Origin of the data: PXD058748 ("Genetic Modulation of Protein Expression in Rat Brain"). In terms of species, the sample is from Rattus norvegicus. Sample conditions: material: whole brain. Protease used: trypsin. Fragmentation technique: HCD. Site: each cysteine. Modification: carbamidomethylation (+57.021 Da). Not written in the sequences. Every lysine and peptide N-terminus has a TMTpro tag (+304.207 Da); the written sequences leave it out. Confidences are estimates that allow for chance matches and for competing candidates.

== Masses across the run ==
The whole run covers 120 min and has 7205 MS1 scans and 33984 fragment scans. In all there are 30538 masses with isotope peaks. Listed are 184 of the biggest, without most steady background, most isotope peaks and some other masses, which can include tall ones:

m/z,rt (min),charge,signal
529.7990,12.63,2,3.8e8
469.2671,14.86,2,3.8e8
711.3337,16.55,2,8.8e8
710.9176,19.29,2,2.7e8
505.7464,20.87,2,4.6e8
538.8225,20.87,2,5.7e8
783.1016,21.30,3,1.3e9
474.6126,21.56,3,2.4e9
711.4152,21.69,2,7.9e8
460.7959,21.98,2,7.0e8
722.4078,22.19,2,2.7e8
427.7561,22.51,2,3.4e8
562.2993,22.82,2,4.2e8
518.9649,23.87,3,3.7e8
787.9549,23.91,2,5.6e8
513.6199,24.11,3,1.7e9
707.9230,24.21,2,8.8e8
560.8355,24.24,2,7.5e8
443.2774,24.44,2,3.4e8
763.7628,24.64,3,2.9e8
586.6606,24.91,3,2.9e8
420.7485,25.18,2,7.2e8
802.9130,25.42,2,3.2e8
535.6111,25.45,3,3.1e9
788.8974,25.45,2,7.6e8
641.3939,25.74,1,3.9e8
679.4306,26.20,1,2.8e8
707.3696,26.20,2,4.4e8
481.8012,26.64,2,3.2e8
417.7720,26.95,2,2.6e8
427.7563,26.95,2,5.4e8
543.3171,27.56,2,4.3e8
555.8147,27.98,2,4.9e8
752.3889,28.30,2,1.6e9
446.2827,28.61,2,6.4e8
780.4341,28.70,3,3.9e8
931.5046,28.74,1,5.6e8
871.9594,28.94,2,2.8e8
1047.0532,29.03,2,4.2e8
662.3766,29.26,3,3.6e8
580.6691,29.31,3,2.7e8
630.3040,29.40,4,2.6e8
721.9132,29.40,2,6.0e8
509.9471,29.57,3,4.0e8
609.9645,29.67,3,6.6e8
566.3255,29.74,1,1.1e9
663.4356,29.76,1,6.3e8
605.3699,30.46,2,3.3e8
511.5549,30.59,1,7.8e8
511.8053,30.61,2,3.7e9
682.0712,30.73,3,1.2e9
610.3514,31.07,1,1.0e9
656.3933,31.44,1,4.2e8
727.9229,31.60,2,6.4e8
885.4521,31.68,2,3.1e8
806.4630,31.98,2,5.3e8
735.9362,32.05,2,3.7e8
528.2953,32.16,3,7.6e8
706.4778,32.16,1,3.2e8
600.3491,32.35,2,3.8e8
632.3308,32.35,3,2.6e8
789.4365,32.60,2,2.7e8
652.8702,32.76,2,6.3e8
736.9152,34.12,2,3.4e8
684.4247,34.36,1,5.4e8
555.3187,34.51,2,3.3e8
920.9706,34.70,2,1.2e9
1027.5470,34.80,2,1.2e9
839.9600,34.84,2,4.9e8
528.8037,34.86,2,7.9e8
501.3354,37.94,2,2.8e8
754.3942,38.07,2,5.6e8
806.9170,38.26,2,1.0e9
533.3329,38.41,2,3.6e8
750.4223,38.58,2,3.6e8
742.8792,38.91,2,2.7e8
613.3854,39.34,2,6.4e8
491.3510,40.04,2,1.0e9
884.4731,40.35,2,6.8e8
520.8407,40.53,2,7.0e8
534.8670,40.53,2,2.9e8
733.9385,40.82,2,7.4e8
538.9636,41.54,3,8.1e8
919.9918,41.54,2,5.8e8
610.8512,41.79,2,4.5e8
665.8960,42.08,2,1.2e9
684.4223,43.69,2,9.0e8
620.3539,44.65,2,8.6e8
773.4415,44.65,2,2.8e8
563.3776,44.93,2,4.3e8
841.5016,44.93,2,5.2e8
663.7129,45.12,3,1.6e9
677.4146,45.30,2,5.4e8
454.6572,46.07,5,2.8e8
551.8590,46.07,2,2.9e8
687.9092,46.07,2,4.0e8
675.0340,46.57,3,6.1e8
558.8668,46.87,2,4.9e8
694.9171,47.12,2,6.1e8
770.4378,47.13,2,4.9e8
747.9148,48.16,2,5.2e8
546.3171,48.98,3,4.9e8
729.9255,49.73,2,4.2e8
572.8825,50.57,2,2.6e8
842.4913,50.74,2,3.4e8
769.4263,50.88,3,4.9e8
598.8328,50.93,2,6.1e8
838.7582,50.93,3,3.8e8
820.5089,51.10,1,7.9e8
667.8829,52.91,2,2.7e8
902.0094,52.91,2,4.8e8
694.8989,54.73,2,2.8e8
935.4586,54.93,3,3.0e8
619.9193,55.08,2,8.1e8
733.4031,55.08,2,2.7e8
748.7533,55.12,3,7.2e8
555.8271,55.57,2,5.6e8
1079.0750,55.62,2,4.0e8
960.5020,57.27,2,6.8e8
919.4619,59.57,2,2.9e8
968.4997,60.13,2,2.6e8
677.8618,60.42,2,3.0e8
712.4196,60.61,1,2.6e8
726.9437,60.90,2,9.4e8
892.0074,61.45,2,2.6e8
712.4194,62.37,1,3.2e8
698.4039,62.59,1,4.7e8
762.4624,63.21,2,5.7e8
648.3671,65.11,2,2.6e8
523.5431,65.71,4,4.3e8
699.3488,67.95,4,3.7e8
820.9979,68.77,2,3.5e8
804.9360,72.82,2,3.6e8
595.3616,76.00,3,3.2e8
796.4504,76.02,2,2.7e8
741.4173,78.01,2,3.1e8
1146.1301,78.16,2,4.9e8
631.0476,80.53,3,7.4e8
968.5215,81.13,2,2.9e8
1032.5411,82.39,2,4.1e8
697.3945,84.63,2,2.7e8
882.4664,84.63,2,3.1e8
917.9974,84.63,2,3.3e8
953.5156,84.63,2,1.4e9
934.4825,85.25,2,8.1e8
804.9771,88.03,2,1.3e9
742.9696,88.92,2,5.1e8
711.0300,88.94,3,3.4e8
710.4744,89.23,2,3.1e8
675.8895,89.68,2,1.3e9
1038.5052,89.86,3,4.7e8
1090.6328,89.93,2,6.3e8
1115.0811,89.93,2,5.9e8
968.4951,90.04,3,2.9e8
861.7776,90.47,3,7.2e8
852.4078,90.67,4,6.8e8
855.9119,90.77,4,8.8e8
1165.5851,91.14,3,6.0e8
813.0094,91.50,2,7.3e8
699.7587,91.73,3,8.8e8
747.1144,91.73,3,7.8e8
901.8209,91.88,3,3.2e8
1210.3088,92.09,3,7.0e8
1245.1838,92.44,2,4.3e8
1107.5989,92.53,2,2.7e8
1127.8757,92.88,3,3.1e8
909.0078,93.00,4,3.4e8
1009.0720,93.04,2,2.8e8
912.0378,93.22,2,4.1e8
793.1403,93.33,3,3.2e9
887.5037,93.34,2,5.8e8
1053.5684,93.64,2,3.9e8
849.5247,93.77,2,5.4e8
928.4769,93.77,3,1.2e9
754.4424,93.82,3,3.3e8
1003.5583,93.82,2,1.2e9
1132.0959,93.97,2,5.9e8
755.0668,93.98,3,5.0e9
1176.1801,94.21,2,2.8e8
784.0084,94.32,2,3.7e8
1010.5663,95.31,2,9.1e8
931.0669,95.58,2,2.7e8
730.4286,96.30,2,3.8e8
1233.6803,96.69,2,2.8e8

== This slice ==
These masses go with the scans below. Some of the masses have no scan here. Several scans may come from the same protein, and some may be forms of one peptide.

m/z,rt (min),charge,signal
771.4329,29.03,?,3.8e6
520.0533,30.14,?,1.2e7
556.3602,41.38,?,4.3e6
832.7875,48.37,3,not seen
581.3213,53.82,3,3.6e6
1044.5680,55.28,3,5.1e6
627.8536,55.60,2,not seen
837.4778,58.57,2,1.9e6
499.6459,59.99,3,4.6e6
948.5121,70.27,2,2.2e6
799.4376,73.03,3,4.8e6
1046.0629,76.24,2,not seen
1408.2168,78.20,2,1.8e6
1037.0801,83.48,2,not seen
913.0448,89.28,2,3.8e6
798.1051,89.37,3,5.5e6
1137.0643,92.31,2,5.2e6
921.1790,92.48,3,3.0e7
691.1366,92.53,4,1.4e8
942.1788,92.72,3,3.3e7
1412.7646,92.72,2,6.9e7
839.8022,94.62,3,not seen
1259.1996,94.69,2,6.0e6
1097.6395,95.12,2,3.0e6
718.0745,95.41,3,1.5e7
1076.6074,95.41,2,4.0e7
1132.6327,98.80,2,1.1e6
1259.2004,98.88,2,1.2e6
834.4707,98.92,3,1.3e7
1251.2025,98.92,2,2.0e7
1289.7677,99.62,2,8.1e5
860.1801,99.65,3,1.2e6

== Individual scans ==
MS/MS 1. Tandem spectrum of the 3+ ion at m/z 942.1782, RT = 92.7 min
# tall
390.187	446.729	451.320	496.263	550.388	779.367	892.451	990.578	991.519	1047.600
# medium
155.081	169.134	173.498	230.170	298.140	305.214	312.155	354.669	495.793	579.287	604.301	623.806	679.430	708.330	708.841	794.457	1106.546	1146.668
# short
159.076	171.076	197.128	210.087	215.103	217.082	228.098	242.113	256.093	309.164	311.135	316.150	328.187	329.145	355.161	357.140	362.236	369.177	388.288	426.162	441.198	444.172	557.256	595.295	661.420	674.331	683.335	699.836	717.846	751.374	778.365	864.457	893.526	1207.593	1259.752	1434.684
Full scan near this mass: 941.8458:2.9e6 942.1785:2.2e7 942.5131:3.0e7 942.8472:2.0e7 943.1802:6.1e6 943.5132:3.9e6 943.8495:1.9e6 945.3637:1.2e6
First choice: GGCEAIVDTGTSLLVGPVDEVK
Confidence in the match: very high
From: Cathepsin D (Ctsd, P24268)
Peak labels: internal GP at 155.081, internal TG at 159.076, internal PV-CO at 169.134, internal PV at 197.128, internal VD at 215.103, internal DT at 217.082, internal VDT-H2O at 298.140, cleaved tag at 305.214, internal PVD at 312.155, internal VDT at 316.150, internal IVD at 328.187, b1 at 362.236, internal GPVD at 369.177, internal PVDE at 441.198, y1 at 451.320, y6^2 at 495.793, y2 at 550.388, b3 at 579.287, y3-H2O at 661.420, y3 at 679.430, b4 at 708.330, a5 at 751.374, b5 at 779.367, y4 at 794.457, a6 at 864.457, b6 at 892.451, y5 at 893.526, y6 at 990.578, b7 at 991.519, y7 at 1047.600, b8 at 1106.546, y8 at 1146.668, b9 at 1207.593, y9 at 1259.752, b12-H2O at 1434.684

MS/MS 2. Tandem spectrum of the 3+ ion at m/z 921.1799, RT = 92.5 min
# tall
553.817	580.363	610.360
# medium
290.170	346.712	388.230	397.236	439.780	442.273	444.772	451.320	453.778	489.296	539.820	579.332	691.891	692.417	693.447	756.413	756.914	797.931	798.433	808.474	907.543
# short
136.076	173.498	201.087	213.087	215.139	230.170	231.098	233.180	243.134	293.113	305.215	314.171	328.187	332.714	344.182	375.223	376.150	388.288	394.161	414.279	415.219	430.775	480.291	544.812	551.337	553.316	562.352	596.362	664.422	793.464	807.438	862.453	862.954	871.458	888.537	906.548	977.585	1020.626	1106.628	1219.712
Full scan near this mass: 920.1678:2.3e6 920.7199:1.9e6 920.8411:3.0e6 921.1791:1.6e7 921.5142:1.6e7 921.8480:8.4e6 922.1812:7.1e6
First choice: HHITIAEIYETELVDIEK
Confidence in the match: very high
From: Beta-soluble NSF attachment protein (Napb, P85969)
Peak labels: immonium Y at 136.076, internal AE at 201.087, internal ET-H2O at 213.087, internal IT at 215.139, internal ET at 231.098, internal EI at 243.134, b2^2 at 290.170, internal YE at 293.113, cleaved tag at 305.215, internal IAE at 314.171, internal LVD at 328.187, internal TEL at 344.182, b3^2 at 346.712, internal YET-H2O at 376.150, b4-H2O^2 at 388.230, internal YET at 394.161, b4^2 at 397.236, a1 at 414.279, internal TIAE at 415.219, b1 at 442.273, b5-H2O^2 at 444.772, y1 at 451.320, b5^2 at 453.778, b6-H2O^2 at 480.291, b6^2 at 489.296, b7-H2O^2 at 544.812, a2 at 551.337, b7^2 at 553.817, y2-H2O at 562.352, b2 at 579.332, y2 at 580.363, b8^2 at 610.360, a3 at 664.422, b9^2 at 691.891, b3 at 692.417, y3 at 693.447, b10^2 at 756.413, b10^2 iso1 at 756.914, b4 at 793.464, b11-H2O^2 at 797.931, b11-H2O^2 iso1 at 798.433, y4 at 808.474, b12-H2O^2 at 862.453, b12-H2O^2 iso1 at 862.954, b12^2 at 871.458, b5-H2O at 888.537, b5 at 906.548, y5 at 907.543, b6 at 977.585, y6 at 1020.626, b7 at 1106.628, b8 at 1219.712

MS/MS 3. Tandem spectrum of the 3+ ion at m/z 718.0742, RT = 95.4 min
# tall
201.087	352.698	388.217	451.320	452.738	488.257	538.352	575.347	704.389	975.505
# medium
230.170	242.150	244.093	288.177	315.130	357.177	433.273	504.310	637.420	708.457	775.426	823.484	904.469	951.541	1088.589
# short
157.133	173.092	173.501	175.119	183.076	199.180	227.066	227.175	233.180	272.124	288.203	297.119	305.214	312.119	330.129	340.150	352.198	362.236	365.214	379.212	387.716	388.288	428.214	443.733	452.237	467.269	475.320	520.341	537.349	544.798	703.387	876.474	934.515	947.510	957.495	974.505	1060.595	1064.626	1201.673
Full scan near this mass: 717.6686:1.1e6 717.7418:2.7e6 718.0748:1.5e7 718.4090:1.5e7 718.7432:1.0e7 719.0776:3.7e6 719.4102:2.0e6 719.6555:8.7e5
First choice: GAAAEAEAILQDAVSK
Confidence in the match: very high
From: Huntingtin-interacting protein 1-related protein (Hip1r, Q99PW9)
Peak labels: internal AE-CO at 173.092, internal AE-H2O at 183.076, internal IL-CO at 199.180, internal AE at 201.087, internal IL at 227.175, internal LQ at 242.150, internal QD at 244.093, internal AAE at 272.124, cleaved tag at 305.214, internal EAE-H2O at 312.119, internal QDA at 315.130, internal EAE at 330.129, internal LQD at 357.177, b1 at 362.236, internal LQDA at 428.214, b2 at 433.273, y1 at 451.320, y6-H2O^2 at 467.269, b3 at 504.310, y2-H2O at 520.341, y2 at 538.352, b4 at 575.347, y3 at 637.420, b5 at 704.389, y4 at 708.457, b6 at 775.426, y5 at 823.484, a7 at 876.474, b7 at 904.469, y6-NH3 at 934.515, a8 at 947.510, y6 at 951.541, b8-H2O at 957.495, b8 at 975.505, a9 at 1060.595, y7 at 1064.626, b9 at 1088.589, b10 at 1201.673

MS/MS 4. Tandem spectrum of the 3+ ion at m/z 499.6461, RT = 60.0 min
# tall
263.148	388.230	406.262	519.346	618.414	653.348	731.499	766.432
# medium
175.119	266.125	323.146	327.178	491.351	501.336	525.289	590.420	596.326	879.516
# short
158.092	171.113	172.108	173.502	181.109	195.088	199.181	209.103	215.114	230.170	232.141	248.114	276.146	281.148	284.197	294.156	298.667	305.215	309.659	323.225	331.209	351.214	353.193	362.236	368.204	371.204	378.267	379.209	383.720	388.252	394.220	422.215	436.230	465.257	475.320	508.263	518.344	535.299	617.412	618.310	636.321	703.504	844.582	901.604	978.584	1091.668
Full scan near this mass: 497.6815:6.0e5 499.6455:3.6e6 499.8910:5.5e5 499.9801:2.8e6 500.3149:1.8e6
First choice: TLVLLGAHGVGR
Confidence in the match: very high
From: Peripheral plasma membrane protein CASK (Cask, Q62915)
Peak labels: y1-NH3 at 158.092, internal LG at 171.113, y1 at 175.119, internal AH-CO at 181.109, internal HG at 195.088, internal AH at 209.103, y2-NH3 at 215.114, y2 at 232.141, y5^2 at 263.148, internal GAH at 266.125, internal LLG at 284.197, internal HGV at 294.156, y6^2 at 298.667, cleaved tag at 305.215, internal GAHG at 323.146, y7^2 at 327.178, y3 at 331.209, y4-NH3 at 371.204, a1 at 378.267, internal LGAH at 379.209, y8^2 at 383.720, y4 at 388.230, b1 at 406.262, a2 at 491.351, b2-H2O at 501.336, y5-NH3 at 508.263, b2 at 519.346, y5 at 525.289, a3 at 590.420, y6 at 596.326, b3 at 618.414, y7-NH3 at 636.321, y7 at 653.348, a4 at 703.504, b4 at 731.499, y8 at 766.432, b5 at 844.582, y9 at 879.516, b6 at 901.604, y10 at 978.584, y11 at 1091.668

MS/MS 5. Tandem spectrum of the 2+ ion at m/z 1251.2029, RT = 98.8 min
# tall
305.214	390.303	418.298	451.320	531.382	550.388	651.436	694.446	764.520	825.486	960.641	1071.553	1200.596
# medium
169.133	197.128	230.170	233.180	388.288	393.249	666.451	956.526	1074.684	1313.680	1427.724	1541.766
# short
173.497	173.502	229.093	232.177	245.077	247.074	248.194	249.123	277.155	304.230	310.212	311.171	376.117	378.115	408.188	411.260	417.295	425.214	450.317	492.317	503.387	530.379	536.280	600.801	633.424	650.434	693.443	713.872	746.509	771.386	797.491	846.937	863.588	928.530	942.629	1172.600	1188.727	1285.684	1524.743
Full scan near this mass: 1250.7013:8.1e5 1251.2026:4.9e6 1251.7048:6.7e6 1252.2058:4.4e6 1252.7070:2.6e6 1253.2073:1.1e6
First choice: ILYMMDEINNPVLTVK
Confidence in the match: very high
From: Cytochrome c oxidase subunit 2 (Mt-co2, P00406)
Peak labels: internal PV-CO at 169.133, internal PV at 197.128, internal NN at 229.093, internal DE at 245.077, internal MD at 247.074, internal LY at 277.155, cleaved tag at 305.214, internal PVL at 310.212, internal NPV at 311.171, internal MDE at 376.117, internal MMD at 378.115, a1 at 390.303, internal PVLT at 411.260, b1 at 418.298, internal NNPV at 425.214, y1 at 451.320, a2 at 503.387, b2 at 531.382, y2 at 550.388, y3-H2O at 633.424, y3 at 651.436, a3 at 666.451, b3 at 694.446, y4-H2O at 746.509, y4 at 764.520, a4 at 797.491, b4 at 825.486, y5 at 863.588, a5 at 928.530, y6-H2O at 942.629, b5 at 956.526, y6 at 960.641, b6 at 1071.553, y7 at 1074.684, a7 at 1172.600, y8 at 1188.727, b7 at 1200.596, a8 at 1285.684, b8 at 1313.680, b9 at 1427.724, b10-NH3 at 1524.743, b10 at 1541.766

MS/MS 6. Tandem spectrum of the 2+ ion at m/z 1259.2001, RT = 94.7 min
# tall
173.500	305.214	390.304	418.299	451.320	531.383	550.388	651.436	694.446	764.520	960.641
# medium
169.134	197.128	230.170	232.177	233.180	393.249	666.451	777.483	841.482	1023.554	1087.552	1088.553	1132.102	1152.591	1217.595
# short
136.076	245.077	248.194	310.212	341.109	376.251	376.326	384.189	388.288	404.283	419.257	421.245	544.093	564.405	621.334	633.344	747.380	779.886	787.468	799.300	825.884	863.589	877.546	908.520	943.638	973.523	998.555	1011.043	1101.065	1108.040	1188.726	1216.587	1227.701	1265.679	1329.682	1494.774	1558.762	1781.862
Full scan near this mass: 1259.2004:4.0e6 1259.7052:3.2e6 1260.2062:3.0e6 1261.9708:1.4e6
Compared with scan 5, this peptide measures about 15.99 Da heavier. The peaks in common include scan 5's b3, y1, y2, y3, y4, y5, y6 and y8. Moved by the same mass: that scan's b4 to 841.482, b6 to 1087.552, b7 to 1216.587, b8 to 1329.682.
First choice: ILYM[Oxidation]MDEINNPVLTVK
Confidence in the match: very high
From: Cytochrome c oxidase subunit 2 (Mt-co2, P00406)
Peak labels: immonium Y at 136.076, internal PV-CO at 169.134, internal PV at 197.128, internal DE at 245.077, cleaved tag at 305.214, internal PVL at 310.212, a1 at 390.304, b1 at 418.299, y1 at 451.320, b2 at 531.383, y2 at 550.388, y3 at 651.436, a3 at 666.451, b3 at 694.446, y4 at 764.520, b4-CH4SO at 777.483, b4 at 841.482, y5 at 863.589, b5-CH4SO at 908.520, y6 at 960.641, b6-CH4SO at 1023.554, b6 at 1087.552, b6 iso1 at 1088.553, b7-CH4SO at 1152.591, y8 at 1188.726, b7 at 1216.587, b8-CH4SO at 1265.679, b8 at 1329.682

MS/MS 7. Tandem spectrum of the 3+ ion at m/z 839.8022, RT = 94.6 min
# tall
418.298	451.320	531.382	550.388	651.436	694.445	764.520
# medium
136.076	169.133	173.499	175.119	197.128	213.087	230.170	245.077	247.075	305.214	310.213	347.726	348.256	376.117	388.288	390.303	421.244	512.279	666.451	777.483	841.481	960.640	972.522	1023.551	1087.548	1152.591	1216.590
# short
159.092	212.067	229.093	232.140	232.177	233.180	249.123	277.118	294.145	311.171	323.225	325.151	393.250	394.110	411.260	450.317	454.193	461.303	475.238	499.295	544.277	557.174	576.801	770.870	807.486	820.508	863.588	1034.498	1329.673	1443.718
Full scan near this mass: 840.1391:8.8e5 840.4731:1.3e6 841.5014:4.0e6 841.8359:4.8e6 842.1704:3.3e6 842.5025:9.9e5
The same neutral mass as scan 6, at another charge and at about the same time. The peaks in common include scan 6's b7, b8, y1, y2, y3, y4, y5 and y6.
First choice: ILYM[Oxidation]MDEINNPVLTVK
Confidence in the match: very high
From: Cytochrome c oxidase subunit 2 (Mt-co2, P00406)
Peak labels: immonium Y at 136.076, internal PV-CO at 169.133, internal PV at 197.128, internal NN at 229.093, internal DE at 245.077, internal MD at 247.075, cleaved tag at 305.214, internal PVL at 310.213, internal NPV at 311.171, internal MDE at 376.117, a1 at 390.303, internal M[Oxidation]MD at 394.110, internal PVLT at 411.260, b1 at 418.298, y1 at 451.320, b2 at 531.382, y2 at 550.388, internal YM[Oxidation]MD at 557.174, y3 at 651.436, a3 at 666.451, b3 at 694.445, y4 at 764.520, b4-CH4SO at 777.483, b4 at 841.481, y5 at 863.588, y6 at 960.640, b5 at 972.522, b6-CH4SO at 1023.551, b6 at 1087.548, b7-CH4SO at 1152.591, b7 at 1216.590, b8 at 1329.673, b9 at 1443.718

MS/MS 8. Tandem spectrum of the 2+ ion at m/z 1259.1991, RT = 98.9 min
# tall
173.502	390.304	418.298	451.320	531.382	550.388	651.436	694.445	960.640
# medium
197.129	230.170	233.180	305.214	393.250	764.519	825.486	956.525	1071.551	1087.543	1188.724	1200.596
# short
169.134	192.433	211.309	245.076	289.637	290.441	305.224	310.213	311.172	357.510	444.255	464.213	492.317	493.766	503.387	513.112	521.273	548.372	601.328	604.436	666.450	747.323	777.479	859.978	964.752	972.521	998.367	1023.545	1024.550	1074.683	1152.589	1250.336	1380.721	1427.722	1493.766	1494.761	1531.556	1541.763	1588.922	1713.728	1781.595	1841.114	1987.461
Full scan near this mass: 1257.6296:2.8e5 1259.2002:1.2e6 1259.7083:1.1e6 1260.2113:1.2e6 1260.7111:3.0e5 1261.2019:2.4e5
The same neutral mass as scan 7, in a different charge state, but 4 min later. A modification may sit on another residue here, which would move the fragments between the two sites. Shared peaks include scan 7's b3, b5, b6, y1, y2, y3, y4 and y6.
First choice: ILYMM[Oxidation]DEINNPVLTVK
Confidence in the match: very high
From: Cytochrome c oxidase subunit 2 (Mt-co2, P00406)
Peak labels: internal PV-CO at 169.134, internal PV at 197.129, internal DE at 245.076, cleaved tag at 305.214, internal PVL at 310.213, internal NPV at 311.172, a1 at 390.304, b1 at 418.298, y1 at 451.320, a2 at 503.387, b2 at 531.382, y2 at 550.388, y3 at 651.436, a3 at 666.450, b3 at 694.445, y4 at 764.519, b4 at 825.486, y6 at 960.640, b5 at 972.521, b6-CH4SO at 1023.545, b6-CH4SO iso1 at 1024.550, y7 at 1074.683, b6 at 1087.543, b7-CH4SO at 1152.589, y8 at 1188.724, b10-CH4SO at 1493.766, b10-CH4SO iso1 at 1494.761

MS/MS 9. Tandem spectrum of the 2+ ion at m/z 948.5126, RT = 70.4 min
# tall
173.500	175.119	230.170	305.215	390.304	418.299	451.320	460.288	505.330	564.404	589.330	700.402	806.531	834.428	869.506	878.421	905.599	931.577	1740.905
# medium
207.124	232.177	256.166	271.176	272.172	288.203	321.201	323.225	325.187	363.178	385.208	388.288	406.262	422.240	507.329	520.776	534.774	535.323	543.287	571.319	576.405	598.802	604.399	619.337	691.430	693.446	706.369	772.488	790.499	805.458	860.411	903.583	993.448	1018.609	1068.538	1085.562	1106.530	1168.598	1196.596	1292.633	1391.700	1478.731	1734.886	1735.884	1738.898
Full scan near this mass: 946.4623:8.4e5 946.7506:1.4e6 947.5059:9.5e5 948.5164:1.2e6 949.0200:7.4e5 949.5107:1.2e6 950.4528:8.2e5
First choice: LSVSVIDSSDEATIR
Confidence in the match: very high
From: Sacsin (Sacs, D4A1D3)
Peak labels: y1 at 175.119, y2-NH3 at 271.176, y2 at 288.203, cleaved tag at 305.215, a1 at 390.304, b1 at 418.299, y4 at 460.288, b2 at 505.330, y5-H2O at 571.319, a3 at 576.405, y5 at 589.330, b3 at 604.399, b4 at 691.430, b5-H2O at 772.488, b5 at 790.499, y8-H2O at 860.411, y8 at 878.421, b6 at 903.583, y9 at 993.448, b7 at 1018.609, y10 at 1106.530, y12 at 1292.633, y13 at 1391.700, y14 at 1478.731

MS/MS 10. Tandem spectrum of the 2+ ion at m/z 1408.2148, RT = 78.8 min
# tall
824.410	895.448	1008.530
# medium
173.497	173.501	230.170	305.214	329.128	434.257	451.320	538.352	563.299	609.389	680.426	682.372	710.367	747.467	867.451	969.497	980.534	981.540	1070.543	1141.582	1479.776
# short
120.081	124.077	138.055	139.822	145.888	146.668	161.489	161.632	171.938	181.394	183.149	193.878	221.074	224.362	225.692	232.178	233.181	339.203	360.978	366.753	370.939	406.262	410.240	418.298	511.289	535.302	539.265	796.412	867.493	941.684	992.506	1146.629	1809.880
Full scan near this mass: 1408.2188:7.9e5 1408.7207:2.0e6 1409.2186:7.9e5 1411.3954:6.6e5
First choice: EEFNALPACPIQATCEAASK
Confidence in the match: very high
From: Receptor-type tyrosine-protein phosphatase alpha (Ptpra, Q03348)
Peak labels: immonium F at 120.081, cleaved tag at 305.214, internal PAC at 329.128, internal PIQ at 339.203, a1 at 406.262, internal PIQA at 410.240, b1 at 434.257, y1 at 451.320, internal PIQAT at 511.289, a2 at 535.302, y2 at 538.352, internal PACPI at 539.265, b2 at 563.299, y3 at 609.389, y4 at 680.426, a3 at 682.372, b3 at 710.367, a4 at 796.412, b4 at 824.410, a5 at 867.451, b5 at 895.448, y6 at 969.497, a6 at 980.534, a6 iso1 at 981.540, b6 at 1008.530, y7 at 1070.543, y8 at 1141.582, y11 at 1479.776

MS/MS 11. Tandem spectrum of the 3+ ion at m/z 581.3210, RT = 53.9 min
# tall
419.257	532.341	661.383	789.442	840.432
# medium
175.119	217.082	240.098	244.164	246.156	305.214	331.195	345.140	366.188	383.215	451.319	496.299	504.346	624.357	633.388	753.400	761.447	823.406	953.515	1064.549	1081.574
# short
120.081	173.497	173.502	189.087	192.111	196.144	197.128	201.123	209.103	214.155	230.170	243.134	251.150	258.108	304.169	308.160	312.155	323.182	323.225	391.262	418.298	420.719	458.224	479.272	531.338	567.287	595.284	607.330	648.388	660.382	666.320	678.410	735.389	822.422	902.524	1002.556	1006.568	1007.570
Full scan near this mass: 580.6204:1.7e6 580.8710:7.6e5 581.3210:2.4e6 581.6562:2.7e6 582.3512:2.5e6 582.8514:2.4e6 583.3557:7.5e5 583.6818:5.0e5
First choice: NLEQISEQIHAR
Confidence in the match: very high
From: SH3 domain-binding protein 5 (Sh3bp5l, A0A8I6B595)
Peak labels: y1 at 175.119, internal SE-CO at 189.087, y3^2 at 192.111, internal IS at 201.123, internal HA at 209.103, internal SE at 217.082, internal EQ-H2O at 240.098, internal LE at 243.134, y2 at 246.156, internal IH at 251.150, internal EQ at 258.108, y5-NH3^2 at 304.169, cleaved tag at 305.214, internal SEQ at 345.140, y3-NH3 at 366.188, y3 at 383.215, a1 at 391.262, b1 at 419.257, y7^2 at 420.719, internal EQIS at 458.224, y4-NH3 at 479.272, y4 at 496.299, a2 at 504.346, b2 at 532.341, y5-NH3 at 607.330, y5 at 624.357, a3 at 633.388, b3 at 661.383, y6-H2O at 735.389, y6 at 753.400, a4 at 761.447, b4 at 789.442, y7-H2O at 822.422, y7-NH3 at 823.406, y7 at 840.432, b5 at 902.524, y8 at 953.515, y9-NH3 at 1064.549, y9 at 1081.574

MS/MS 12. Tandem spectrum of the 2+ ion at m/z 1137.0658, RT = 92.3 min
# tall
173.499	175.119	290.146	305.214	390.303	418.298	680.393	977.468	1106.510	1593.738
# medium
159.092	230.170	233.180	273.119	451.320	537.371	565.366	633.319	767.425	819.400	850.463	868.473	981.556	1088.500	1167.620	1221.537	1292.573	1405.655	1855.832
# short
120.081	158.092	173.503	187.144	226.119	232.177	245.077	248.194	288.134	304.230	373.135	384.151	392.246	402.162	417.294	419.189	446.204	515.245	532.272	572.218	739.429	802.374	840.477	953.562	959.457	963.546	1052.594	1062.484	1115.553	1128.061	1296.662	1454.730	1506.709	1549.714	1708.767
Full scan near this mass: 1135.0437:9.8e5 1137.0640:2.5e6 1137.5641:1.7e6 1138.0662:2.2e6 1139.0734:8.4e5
First choice: LFDSTIADEGTWTLEDR
Confidence in the match: very high
From: NudC domain-containing protein 2 (Nudcd2, Q5M823)
Peak labels: immonium F at 120.081, y1-NH3 at 158.092, immonium W at 159.092, y1 at 175.119, internal DE at 245.077, y2-NH3 at 273.119, internal TW at 288.134, y2 at 290.146, cleaved tag at 305.214, internal ADEG at 373.135, a1 at 390.303, y3-NH3 at 402.162, b1 at 418.298, y3 at 419.189, internal GTWT at 446.204, y4-NH3 at 515.245, y4 at 532.272, a2 at 537.371, b2 at 565.366, y5 at 633.319, b3 at 680.393, a4 at 739.429, b4 at 767.425, y6-NH3 at 802.374, y6 at 819.400, a5 at 840.477, b5-H2O at 850.463, b5 at 868.473, a6 at 953.562, y8-H2O at 959.457, b6-H2O at 963.546, y8 at 977.468, b6 at 981.556, b7 at 1052.594, y9-H2O at 1088.500, y9 at 1106.510, p-H2O^2 at 1128.061, b8 at 1167.620, y10 at 1221.537, y11 at 1292.573, b9 at 1296.662, y12 at 1405.655, b11 at 1454.730, y13 at 1506.709, y14 at 1593.738, y15 at 1708.767, y16 at 1855.832

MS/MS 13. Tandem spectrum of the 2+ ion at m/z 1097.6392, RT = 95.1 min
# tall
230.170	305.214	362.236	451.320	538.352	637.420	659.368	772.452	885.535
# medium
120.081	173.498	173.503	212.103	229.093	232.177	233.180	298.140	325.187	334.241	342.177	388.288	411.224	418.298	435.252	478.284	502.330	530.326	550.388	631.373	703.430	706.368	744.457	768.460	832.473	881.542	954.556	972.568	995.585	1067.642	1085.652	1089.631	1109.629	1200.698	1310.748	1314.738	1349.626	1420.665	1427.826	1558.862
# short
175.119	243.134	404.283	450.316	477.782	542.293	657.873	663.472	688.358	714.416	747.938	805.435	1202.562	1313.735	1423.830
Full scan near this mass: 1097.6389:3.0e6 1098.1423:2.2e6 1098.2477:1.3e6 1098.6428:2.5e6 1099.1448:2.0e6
First choice: GPAEILSLNNLMVSK
Confidence in the match: very high
From: Gamma-aminobutyric acid receptor subunit alpha-6 (Gabra6, P30191)
Peak labels: internal NN at 229.093, internal EI at 243.134, internal PAE at 298.140, cleaved tag at 305.214, a1 at 334.241, internal LNN at 342.177, b1 at 362.236, internal PAEI at 411.224, y1 at 451.320, a3 at 502.330, b3 at 530.326, y2 at 538.352, a4 at 631.373, y3 at 637.420, b4 at 659.368, a5 at 744.457, y4 at 768.460, b5 at 772.452, y5 at 881.542, b6 at 885.535, b7-H2O at 954.556, b7 at 972.568, y6 at 995.585, b8-H2O at 1067.642, b8 at 1085.652, y7 at 1109.629, b10 at 1313.735

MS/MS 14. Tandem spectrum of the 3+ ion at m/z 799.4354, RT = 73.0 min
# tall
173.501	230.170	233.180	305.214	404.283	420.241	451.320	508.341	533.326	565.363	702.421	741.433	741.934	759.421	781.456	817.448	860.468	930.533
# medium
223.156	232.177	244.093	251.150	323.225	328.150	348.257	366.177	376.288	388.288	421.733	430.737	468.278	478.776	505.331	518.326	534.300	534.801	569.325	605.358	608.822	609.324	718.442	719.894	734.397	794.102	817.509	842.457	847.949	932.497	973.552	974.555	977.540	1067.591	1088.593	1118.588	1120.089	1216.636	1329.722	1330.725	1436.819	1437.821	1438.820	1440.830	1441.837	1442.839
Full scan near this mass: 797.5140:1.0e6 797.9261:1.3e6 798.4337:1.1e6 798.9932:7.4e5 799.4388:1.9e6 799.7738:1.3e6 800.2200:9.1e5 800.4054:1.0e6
First choice: DLPETLNELHLDHNK
Confidence in the match: high
From: Biglycan (Bgn, P47853)
Peak labels: cleaved tag at 305.214, internal PET at 328.150, internal HLD at 366.177, b1 at 420.241, y1 at 451.320, a2 at 505.331, b2 at 533.326, y6^2 at 534.300, y6^2 iso1 at 534.801, y2 at 565.363, y3 at 702.421, b4 at 759.421, y4 at 817.448, b5-H2O at 842.457, b12^2 at 847.949, b5 at 860.468, y5 at 930.533, y13^2 at 932.497, b6 at 973.552, b6 iso1 at 974.555, y6 at 1067.591, b8 at 1216.636, b9 at 1329.722, b9 iso1 at 1330.725

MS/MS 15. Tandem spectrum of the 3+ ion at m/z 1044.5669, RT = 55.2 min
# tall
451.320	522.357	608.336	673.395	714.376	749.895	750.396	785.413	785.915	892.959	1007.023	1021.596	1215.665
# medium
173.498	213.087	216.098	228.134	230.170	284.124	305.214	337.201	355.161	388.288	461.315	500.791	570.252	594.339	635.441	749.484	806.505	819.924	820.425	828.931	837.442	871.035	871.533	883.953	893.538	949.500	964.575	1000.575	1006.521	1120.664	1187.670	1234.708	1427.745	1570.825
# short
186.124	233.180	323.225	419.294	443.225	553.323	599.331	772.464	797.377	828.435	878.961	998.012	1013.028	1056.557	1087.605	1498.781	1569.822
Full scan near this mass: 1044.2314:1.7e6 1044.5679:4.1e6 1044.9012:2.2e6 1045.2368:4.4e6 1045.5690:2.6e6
First choice: RPDVVESQPDAASQLNVGASGNLAK
Confidence in the match: very high
From: Methionine adenosyltransferase 2 subunit beta (Mat2b, Q5U2R0)
Peak labels: internal PD at 213.087, internal SQ at 216.098, internal LN at 228.134, internal PDA at 284.124, cleaved tag at 305.214, b3^2 at 337.201, internal PDAA at 355.161, internal SQLN at 443.225, y1 at 451.320, b1 at 461.315, b6^2 at 500.791, y2 at 522.357, internal PDAASQ at 570.252, b8-H2O^2 at 599.331, b8^2 at 608.336, y3 at 635.441, b3 at 673.395, b10^2 at 714.376, y4 at 749.484, b11^2 at 749.895, b11^2 iso1 at 750.396, b4 at 772.464, b12^2 at 785.413, b12^2 iso1 at 785.915, y5 at 806.505, b13-H2O^2 at 819.924, b13-H2O^2 iso1 at 820.425, b13^2 at 828.931, b5 at 871.533, b14-H2O^2 at 883.953, b14^2 at 892.959, y6 at 893.538, b15^2 at 949.500, y7 at 964.575, b16-NH3^2 at 998.012, b6 at 1000.575, b16^2 at 1006.521, b16^2 iso1 at 1007.023, y8 at 1021.596, b7 at 1087.605, y9 at 1120.664, a8 at 1187.670, b8 at 1215.665, y10 at 1234.708, b10 at 1427.745, b11 at 1498.781, b12 at 1569.822, b12 iso1 at 1570.825

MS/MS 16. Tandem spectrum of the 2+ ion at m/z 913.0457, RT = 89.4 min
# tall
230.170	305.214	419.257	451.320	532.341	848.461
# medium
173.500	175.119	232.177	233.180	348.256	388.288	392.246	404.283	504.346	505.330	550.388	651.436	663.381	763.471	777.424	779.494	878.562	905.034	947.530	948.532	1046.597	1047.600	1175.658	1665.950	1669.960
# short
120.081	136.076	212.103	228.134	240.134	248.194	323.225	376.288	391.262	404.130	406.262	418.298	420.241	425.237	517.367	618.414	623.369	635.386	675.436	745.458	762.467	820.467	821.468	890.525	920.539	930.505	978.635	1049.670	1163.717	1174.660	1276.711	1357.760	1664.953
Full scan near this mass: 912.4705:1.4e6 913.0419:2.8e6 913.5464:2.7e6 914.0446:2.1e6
First choice: NLMNAVVQTVK
Confidence in the match: very high
From: Catenin alpha-1 (Ctnna1, Q5U302)
Peak labels: internal VQ at 228.134, cleaved tag at 305.214, a1 at 391.262, b1 at 419.257, y1 at 451.320, a2 at 504.346, b2 at 532.341, y2 at 550.388, a3 at 635.386, y3 at 651.436, b3 at 663.381, y4-NH3 at 762.467, b4 at 777.424, y4 at 779.494, a5 at 820.467, b5 at 848.461, y5 at 878.562, b6-NH3 at 930.505, b6 at 947.530, b6 iso1 at 948.532, b7 at 1046.597, b7 iso1 at 1047.600, b8 at 1174.660

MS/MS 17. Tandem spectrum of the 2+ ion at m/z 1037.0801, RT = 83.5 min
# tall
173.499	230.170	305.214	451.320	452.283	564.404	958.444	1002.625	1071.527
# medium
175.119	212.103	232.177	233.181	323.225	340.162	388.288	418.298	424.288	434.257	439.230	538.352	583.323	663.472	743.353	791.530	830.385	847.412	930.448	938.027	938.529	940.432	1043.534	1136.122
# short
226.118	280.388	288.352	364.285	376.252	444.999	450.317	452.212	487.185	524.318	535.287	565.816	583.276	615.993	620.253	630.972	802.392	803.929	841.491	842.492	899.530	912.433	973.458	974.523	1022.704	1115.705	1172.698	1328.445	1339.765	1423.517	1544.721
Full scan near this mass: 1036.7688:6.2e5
First choice: FMCSQLPNQVLK
Confidence in the match: very high
From: EH-domain containing 4 (Ehd4, Q8R3Z7)
Peak labels: internal PN at 212.103, cleaved tag at 305.214, internal PNQ at 340.162, a1 at 424.288, internal PNQV at 439.230, y1 at 451.320, b1 at 452.283, y2 at 564.404, b2 at 583.323, y3 at 663.472, b3 at 743.353, y4 at 791.530, a4 at 802.392, b4 at 830.385, a5 at 930.448, b5-H2O at 940.432, b5 at 958.444, y6 at 1002.625, a6 at 1043.534, b6 at 1071.527, y7 at 1115.705

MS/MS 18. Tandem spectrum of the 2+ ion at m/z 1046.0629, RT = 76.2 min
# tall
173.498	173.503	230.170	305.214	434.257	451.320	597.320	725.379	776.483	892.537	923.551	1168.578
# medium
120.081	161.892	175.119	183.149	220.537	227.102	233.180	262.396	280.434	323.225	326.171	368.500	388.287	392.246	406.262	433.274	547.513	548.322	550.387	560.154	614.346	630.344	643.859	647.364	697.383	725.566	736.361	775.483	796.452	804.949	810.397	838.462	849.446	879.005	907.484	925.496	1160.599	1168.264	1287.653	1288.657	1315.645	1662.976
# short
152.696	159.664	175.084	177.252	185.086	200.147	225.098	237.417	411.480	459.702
First choice: EYQISAGDFPEVK
Confidence in the match: very high
From: EH-domain containing 4 (Ehd4, Q8R3Z7)
Peak labels: immonium F at 120.081, internal PE at 227.102, cleaved tag at 305.214, internal PEV at 326.171, a1 at 406.262, b1 at 434.257, y1 at 451.320, y2 at 550.387, b2 at 597.320, a3 at 697.383, b3 at 725.379, y4 at 776.483, b4 at 838.462, b5-H2O at 907.484, y5 at 923.551, b5 at 925.496, b8 at 1168.578, a9 at 1287.653, a9 iso1 at 1288.657, b9 at 1315.645

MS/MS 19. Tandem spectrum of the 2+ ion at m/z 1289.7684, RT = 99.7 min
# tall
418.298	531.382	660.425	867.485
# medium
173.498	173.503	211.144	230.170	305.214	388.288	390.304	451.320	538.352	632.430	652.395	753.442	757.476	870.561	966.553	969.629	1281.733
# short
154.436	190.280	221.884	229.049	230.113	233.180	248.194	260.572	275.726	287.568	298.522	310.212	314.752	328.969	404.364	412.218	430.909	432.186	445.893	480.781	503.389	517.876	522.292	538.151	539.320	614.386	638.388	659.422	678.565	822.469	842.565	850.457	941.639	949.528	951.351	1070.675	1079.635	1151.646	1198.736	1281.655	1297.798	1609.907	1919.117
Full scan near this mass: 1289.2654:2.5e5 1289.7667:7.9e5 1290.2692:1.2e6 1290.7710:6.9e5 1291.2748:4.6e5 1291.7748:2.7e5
First choice: LLEPLVTQVTTLVNTNSK
Confidence in the match: very high
From: Catenin alpha-1 (Ctnna1, Q5U302)
Peak labels: internal PL at 211.144, internal TQ at 230.113, cleaved tag at 305.214, internal PLV at 310.212, a1 at 390.304, b1 at 418.298, y1 at 451.320, a2 at 503.389, b2 at 531.382, y2 at 538.352, internal PLVTQ at 539.320, a3 at 632.430, internal PLVTQV at 638.388, y3 at 652.395, b3 at 660.425, y4 at 753.442, b4 at 757.476, a5 at 842.565, y5-NH3 at 850.457, y5 at 867.485, b5 at 870.561, a6 at 941.639, y6-NH3 at 949.528, y6 at 966.553, b6 at 969.629, b7 at 1070.675, y7 at 1079.635, b8 at 1198.736, y9 at 1281.733, b9 at 1297.798, y12 at 1609.907, y15 at 1919.117

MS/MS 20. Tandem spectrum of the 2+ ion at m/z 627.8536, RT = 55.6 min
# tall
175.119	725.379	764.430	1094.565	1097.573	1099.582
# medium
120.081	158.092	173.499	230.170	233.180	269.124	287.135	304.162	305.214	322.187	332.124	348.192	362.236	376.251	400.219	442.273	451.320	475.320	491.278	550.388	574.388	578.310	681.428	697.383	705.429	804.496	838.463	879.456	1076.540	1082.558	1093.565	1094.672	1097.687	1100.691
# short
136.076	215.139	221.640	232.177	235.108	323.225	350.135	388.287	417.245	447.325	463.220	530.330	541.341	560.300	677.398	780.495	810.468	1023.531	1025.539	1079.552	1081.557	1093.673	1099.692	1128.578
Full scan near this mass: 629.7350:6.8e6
First choice: ADSFLLER
Confidence in the match: very high
From: Complement C5 (C5, P08650)
Peak labels: immonium F at 120.081, y1-NH3 at 158.092, y1 at 175.119, y2-NH3 at 287.135, y2 at 304.162, cleaved tag at 305.214, internal DSF-H2O at 332.124, internal SFL at 348.192, internal DSF at 350.135, b1 at 376.251, y3-NH3 at 400.219, y3 at 417.245, internal DSFL at 463.220, b2 at 491.278, y4 at 530.330, b3-H2O at 560.300, b3 at 578.310, y5 at 677.398, a4 at 697.383, b4 at 725.379, y6 at 764.430, a5 at 810.468, b5 at 838.463, y7 at 879.456

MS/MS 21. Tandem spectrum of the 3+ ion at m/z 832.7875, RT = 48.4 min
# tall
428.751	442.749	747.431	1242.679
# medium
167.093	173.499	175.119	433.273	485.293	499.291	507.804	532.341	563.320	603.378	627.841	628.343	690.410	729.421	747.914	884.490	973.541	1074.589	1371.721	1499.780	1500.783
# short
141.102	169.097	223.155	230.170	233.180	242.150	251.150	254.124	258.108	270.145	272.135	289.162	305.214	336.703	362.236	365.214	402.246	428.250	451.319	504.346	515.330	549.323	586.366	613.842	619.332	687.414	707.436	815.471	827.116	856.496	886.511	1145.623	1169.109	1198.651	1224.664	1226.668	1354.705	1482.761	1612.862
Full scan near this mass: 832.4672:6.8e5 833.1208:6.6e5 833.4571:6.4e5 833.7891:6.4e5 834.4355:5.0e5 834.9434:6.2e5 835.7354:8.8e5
First choice: GAVASGHLQEPATSAQTALLNR
Confidence in the match: very high
From: Aftiphilin (Aftph, A0A8I5ZX25)
Peak labels: internal PA-CO at 141.102, internal PA at 169.097, y1 at 175.119, internal HL-CO at 223.155, internal LQ at 242.150, internal HL at 251.150, internal QE at 258.108, internal PAT at 270.145, y2-NH3 at 272.135, y2 at 289.162, cleaved tag at 305.214, b1 at 362.236, y3 at 402.246, b2 at 433.273, b7^2 at 442.749, b8^2 at 499.291, a3 at 504.346, y4 at 515.330, b3 at 532.341, b9^2 at 563.320, y5 at 586.366, b4 at 603.378, b10-NH3^2 at 619.332, b10^2 at 627.841, b10^2 iso1 at 628.343, y6 at 687.414, b5 at 690.410, b6-H2O at 729.421, b6 at 747.431, y7 at 815.471, p-NH3^3 at 827.116, a7 at 856.496, b7 at 884.490, y8 at 886.511, y9 at 973.541, y10 at 1074.589, y11 at 1145.623, y12-H2O at 1224.664, y12 at 1242.679, y13-NH3 at 1354.705, y13 at 1371.721, y14-NH3 at 1482.761, y14 at 1499.780, y14 iso1 at 1500.783, y15 at 1612.862

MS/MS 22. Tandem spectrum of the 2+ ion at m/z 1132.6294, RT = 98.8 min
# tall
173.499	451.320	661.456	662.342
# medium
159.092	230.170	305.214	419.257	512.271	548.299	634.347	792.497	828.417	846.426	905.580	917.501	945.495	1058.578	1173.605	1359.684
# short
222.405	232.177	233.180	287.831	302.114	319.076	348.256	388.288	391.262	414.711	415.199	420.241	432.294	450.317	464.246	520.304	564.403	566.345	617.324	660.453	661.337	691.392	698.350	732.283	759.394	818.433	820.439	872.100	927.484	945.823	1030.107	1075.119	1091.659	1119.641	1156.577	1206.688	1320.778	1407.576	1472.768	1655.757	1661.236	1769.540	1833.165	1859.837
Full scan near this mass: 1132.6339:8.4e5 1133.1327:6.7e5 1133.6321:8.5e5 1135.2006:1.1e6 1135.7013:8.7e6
First choice: NENPSVLDWLMPLK
Confidence in the match: very high
From: Sacsin (Sacs, D4A1D3)
Peak labels: immonium W at 159.092, internal DW at 302.114, cleaved tag at 305.214, a1 at 391.262, internal LDW at 415.199, b1 at 419.257, y1 at 451.320, internal PSVLD at 512.271, a2 at 520.304, b2 at 548.299, y2 at 564.403, a3 at 634.347, y3 at 661.456, b3 at 662.342, internal PSVLDW at 698.350, b4 at 759.394, y4 at 792.497, a5 at 818.433, b5-H2O at 828.417, b5 at 846.426, y5 at 905.580, a6 at 917.501, b6-H2O at 927.484, b6 at 945.495, b7 at 1058.578, y6 at 1091.659, b8-NH3 at 1156.577, b8 at 1173.605, y7 at 1206.688, b9 at 1359.684, b10 at 1472.768

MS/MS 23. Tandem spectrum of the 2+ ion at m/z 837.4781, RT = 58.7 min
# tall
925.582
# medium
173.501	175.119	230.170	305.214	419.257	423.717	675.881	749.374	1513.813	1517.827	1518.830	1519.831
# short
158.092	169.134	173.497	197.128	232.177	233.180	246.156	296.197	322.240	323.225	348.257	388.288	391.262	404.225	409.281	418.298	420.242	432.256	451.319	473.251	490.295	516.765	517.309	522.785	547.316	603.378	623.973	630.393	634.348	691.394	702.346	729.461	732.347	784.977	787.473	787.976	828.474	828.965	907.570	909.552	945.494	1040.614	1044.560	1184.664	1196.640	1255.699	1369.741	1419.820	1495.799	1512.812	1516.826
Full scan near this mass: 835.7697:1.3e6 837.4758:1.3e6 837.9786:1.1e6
First choice: NAGSDPVVIISAAR
Confidence in the match: very high
From: Acetyl-CoA acetyltransferase, cytosolic (Acat2, Q5XI22)
Peak labels: y1-NH3 at 158.092, internal PV-CO at 169.134, y1 at 175.119, internal PV at 197.128, y2 at 246.156, internal PVV at 296.197, cleaved tag at 305.214, a1 at 391.262, y4 at 404.225, internal PVVI at 409.281, b1 at 419.257, b2 at 490.295, y5 at 517.309, b3 at 547.316, y6 at 630.393, b4 at 634.348, y7 at 729.461, b5-NH3 at 732.347, b5 at 749.374, p-H2O^2 at 828.474, p-NH3^2 at 828.965, y9-H2O at 907.570, y9 at 925.582, b7 at 945.494, y10 at 1040.614, b8 at 1044.560, y12 at 1184.664, y13 at 1255.699

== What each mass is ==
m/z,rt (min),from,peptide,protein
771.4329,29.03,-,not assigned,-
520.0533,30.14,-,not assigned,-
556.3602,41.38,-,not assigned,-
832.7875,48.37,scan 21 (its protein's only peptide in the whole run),GAVASGHLQEPATSAQTALLNR,Aftph (rests on one peptide)
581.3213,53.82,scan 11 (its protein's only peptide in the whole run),NLEQISEQIHAR,Sh3bp5l (rests on one peptide)
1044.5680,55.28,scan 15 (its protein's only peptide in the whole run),RPDVVESQPDAASQLNVGASGNLAK,Mat2b (rests on one peptide)
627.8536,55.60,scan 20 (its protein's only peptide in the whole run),ADSFLLER,C5 (rests on one peptide)
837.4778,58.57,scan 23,NAGSDPVVIISAAR,Acat2
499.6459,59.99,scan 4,TLVLLGAHGVGR,Cask
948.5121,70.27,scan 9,LSVSVIDSSDEATIR,Sacs
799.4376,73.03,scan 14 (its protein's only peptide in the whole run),DLPETLNELHLDHNK,Bgn (rests on one peptide)
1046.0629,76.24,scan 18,EYQISAGDFPEVK,Ehd4
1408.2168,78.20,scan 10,EEFNALPACPIQATCEAASK,Ptpra
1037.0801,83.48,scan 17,FMCSQLPNQVLK,Ehd4
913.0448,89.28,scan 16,NLMNAVVQTVK,Ctnna1
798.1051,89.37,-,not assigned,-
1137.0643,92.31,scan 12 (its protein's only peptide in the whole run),LFDSTIADEGTWTLEDR,Nudcd2 (rests on one peptide)
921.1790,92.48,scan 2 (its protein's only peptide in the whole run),HHITIAEIYETELVDIEK,Napb (rests on one peptide)
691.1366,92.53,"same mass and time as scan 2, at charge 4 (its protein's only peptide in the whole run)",HHITIAEIYETELVDIEK,Napb (rests on one peptide)
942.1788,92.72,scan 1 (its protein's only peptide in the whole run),GGCEAIVDTGTSLLVGPVDEVK,Ctsd (rests on one peptide)
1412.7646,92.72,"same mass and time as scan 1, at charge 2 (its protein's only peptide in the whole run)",GGCEAIVDTGTSLLVGPVDEVK,Ctsd (rests on one peptide)
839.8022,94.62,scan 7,ILYM[Oxidation]MDEINNPVLTVK,Mt-co2
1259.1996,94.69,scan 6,ILYM[Oxidation]MDEINNPVLTVK,Mt-co2
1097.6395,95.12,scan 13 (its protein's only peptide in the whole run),GPAEILSLNNLMVSK,Gabra6 (rests on one peptide)
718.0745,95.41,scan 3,GAAAEAEAILQDAVSK,Hip1r
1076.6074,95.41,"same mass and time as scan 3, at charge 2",GAAAEAEAILQDAVSK,Hip1r
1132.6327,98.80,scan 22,NENPSVLDWLMPLK,Sacs
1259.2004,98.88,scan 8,ILYMM[Oxidation]DEINNPVLTVK,Mt-co2
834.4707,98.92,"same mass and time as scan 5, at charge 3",ILYMMDEINNPVLTVK,Mt-co2
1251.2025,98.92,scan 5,ILYMMDEINNPVLTVK,Mt-co2
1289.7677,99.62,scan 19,LLEPLVTQVTTLVNTNSK,Ctnna1
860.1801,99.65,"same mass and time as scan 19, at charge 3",LLEPLVTQVTTLVNTNSK,Ctnna1

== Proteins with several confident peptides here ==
- Scans 9 and 22: 2 peptides of Sacsin (Sacs, D4A1D3). These scans cover residues 972-986 and 1035-1048 of its 4590 residues.
- Scans 16 and 19: 2 peptides of Catenin alpha-1 (Ctnna1, Q5U302). These scans cover residues 42-59 and 840-850 of its 922 residues.
- Scans 17 and 18: 2 peptides of EH-domain containing 4 (Ehd4, Q8R3Z7). These scans cover residues 147-158 and 356-368 of its 549 residues.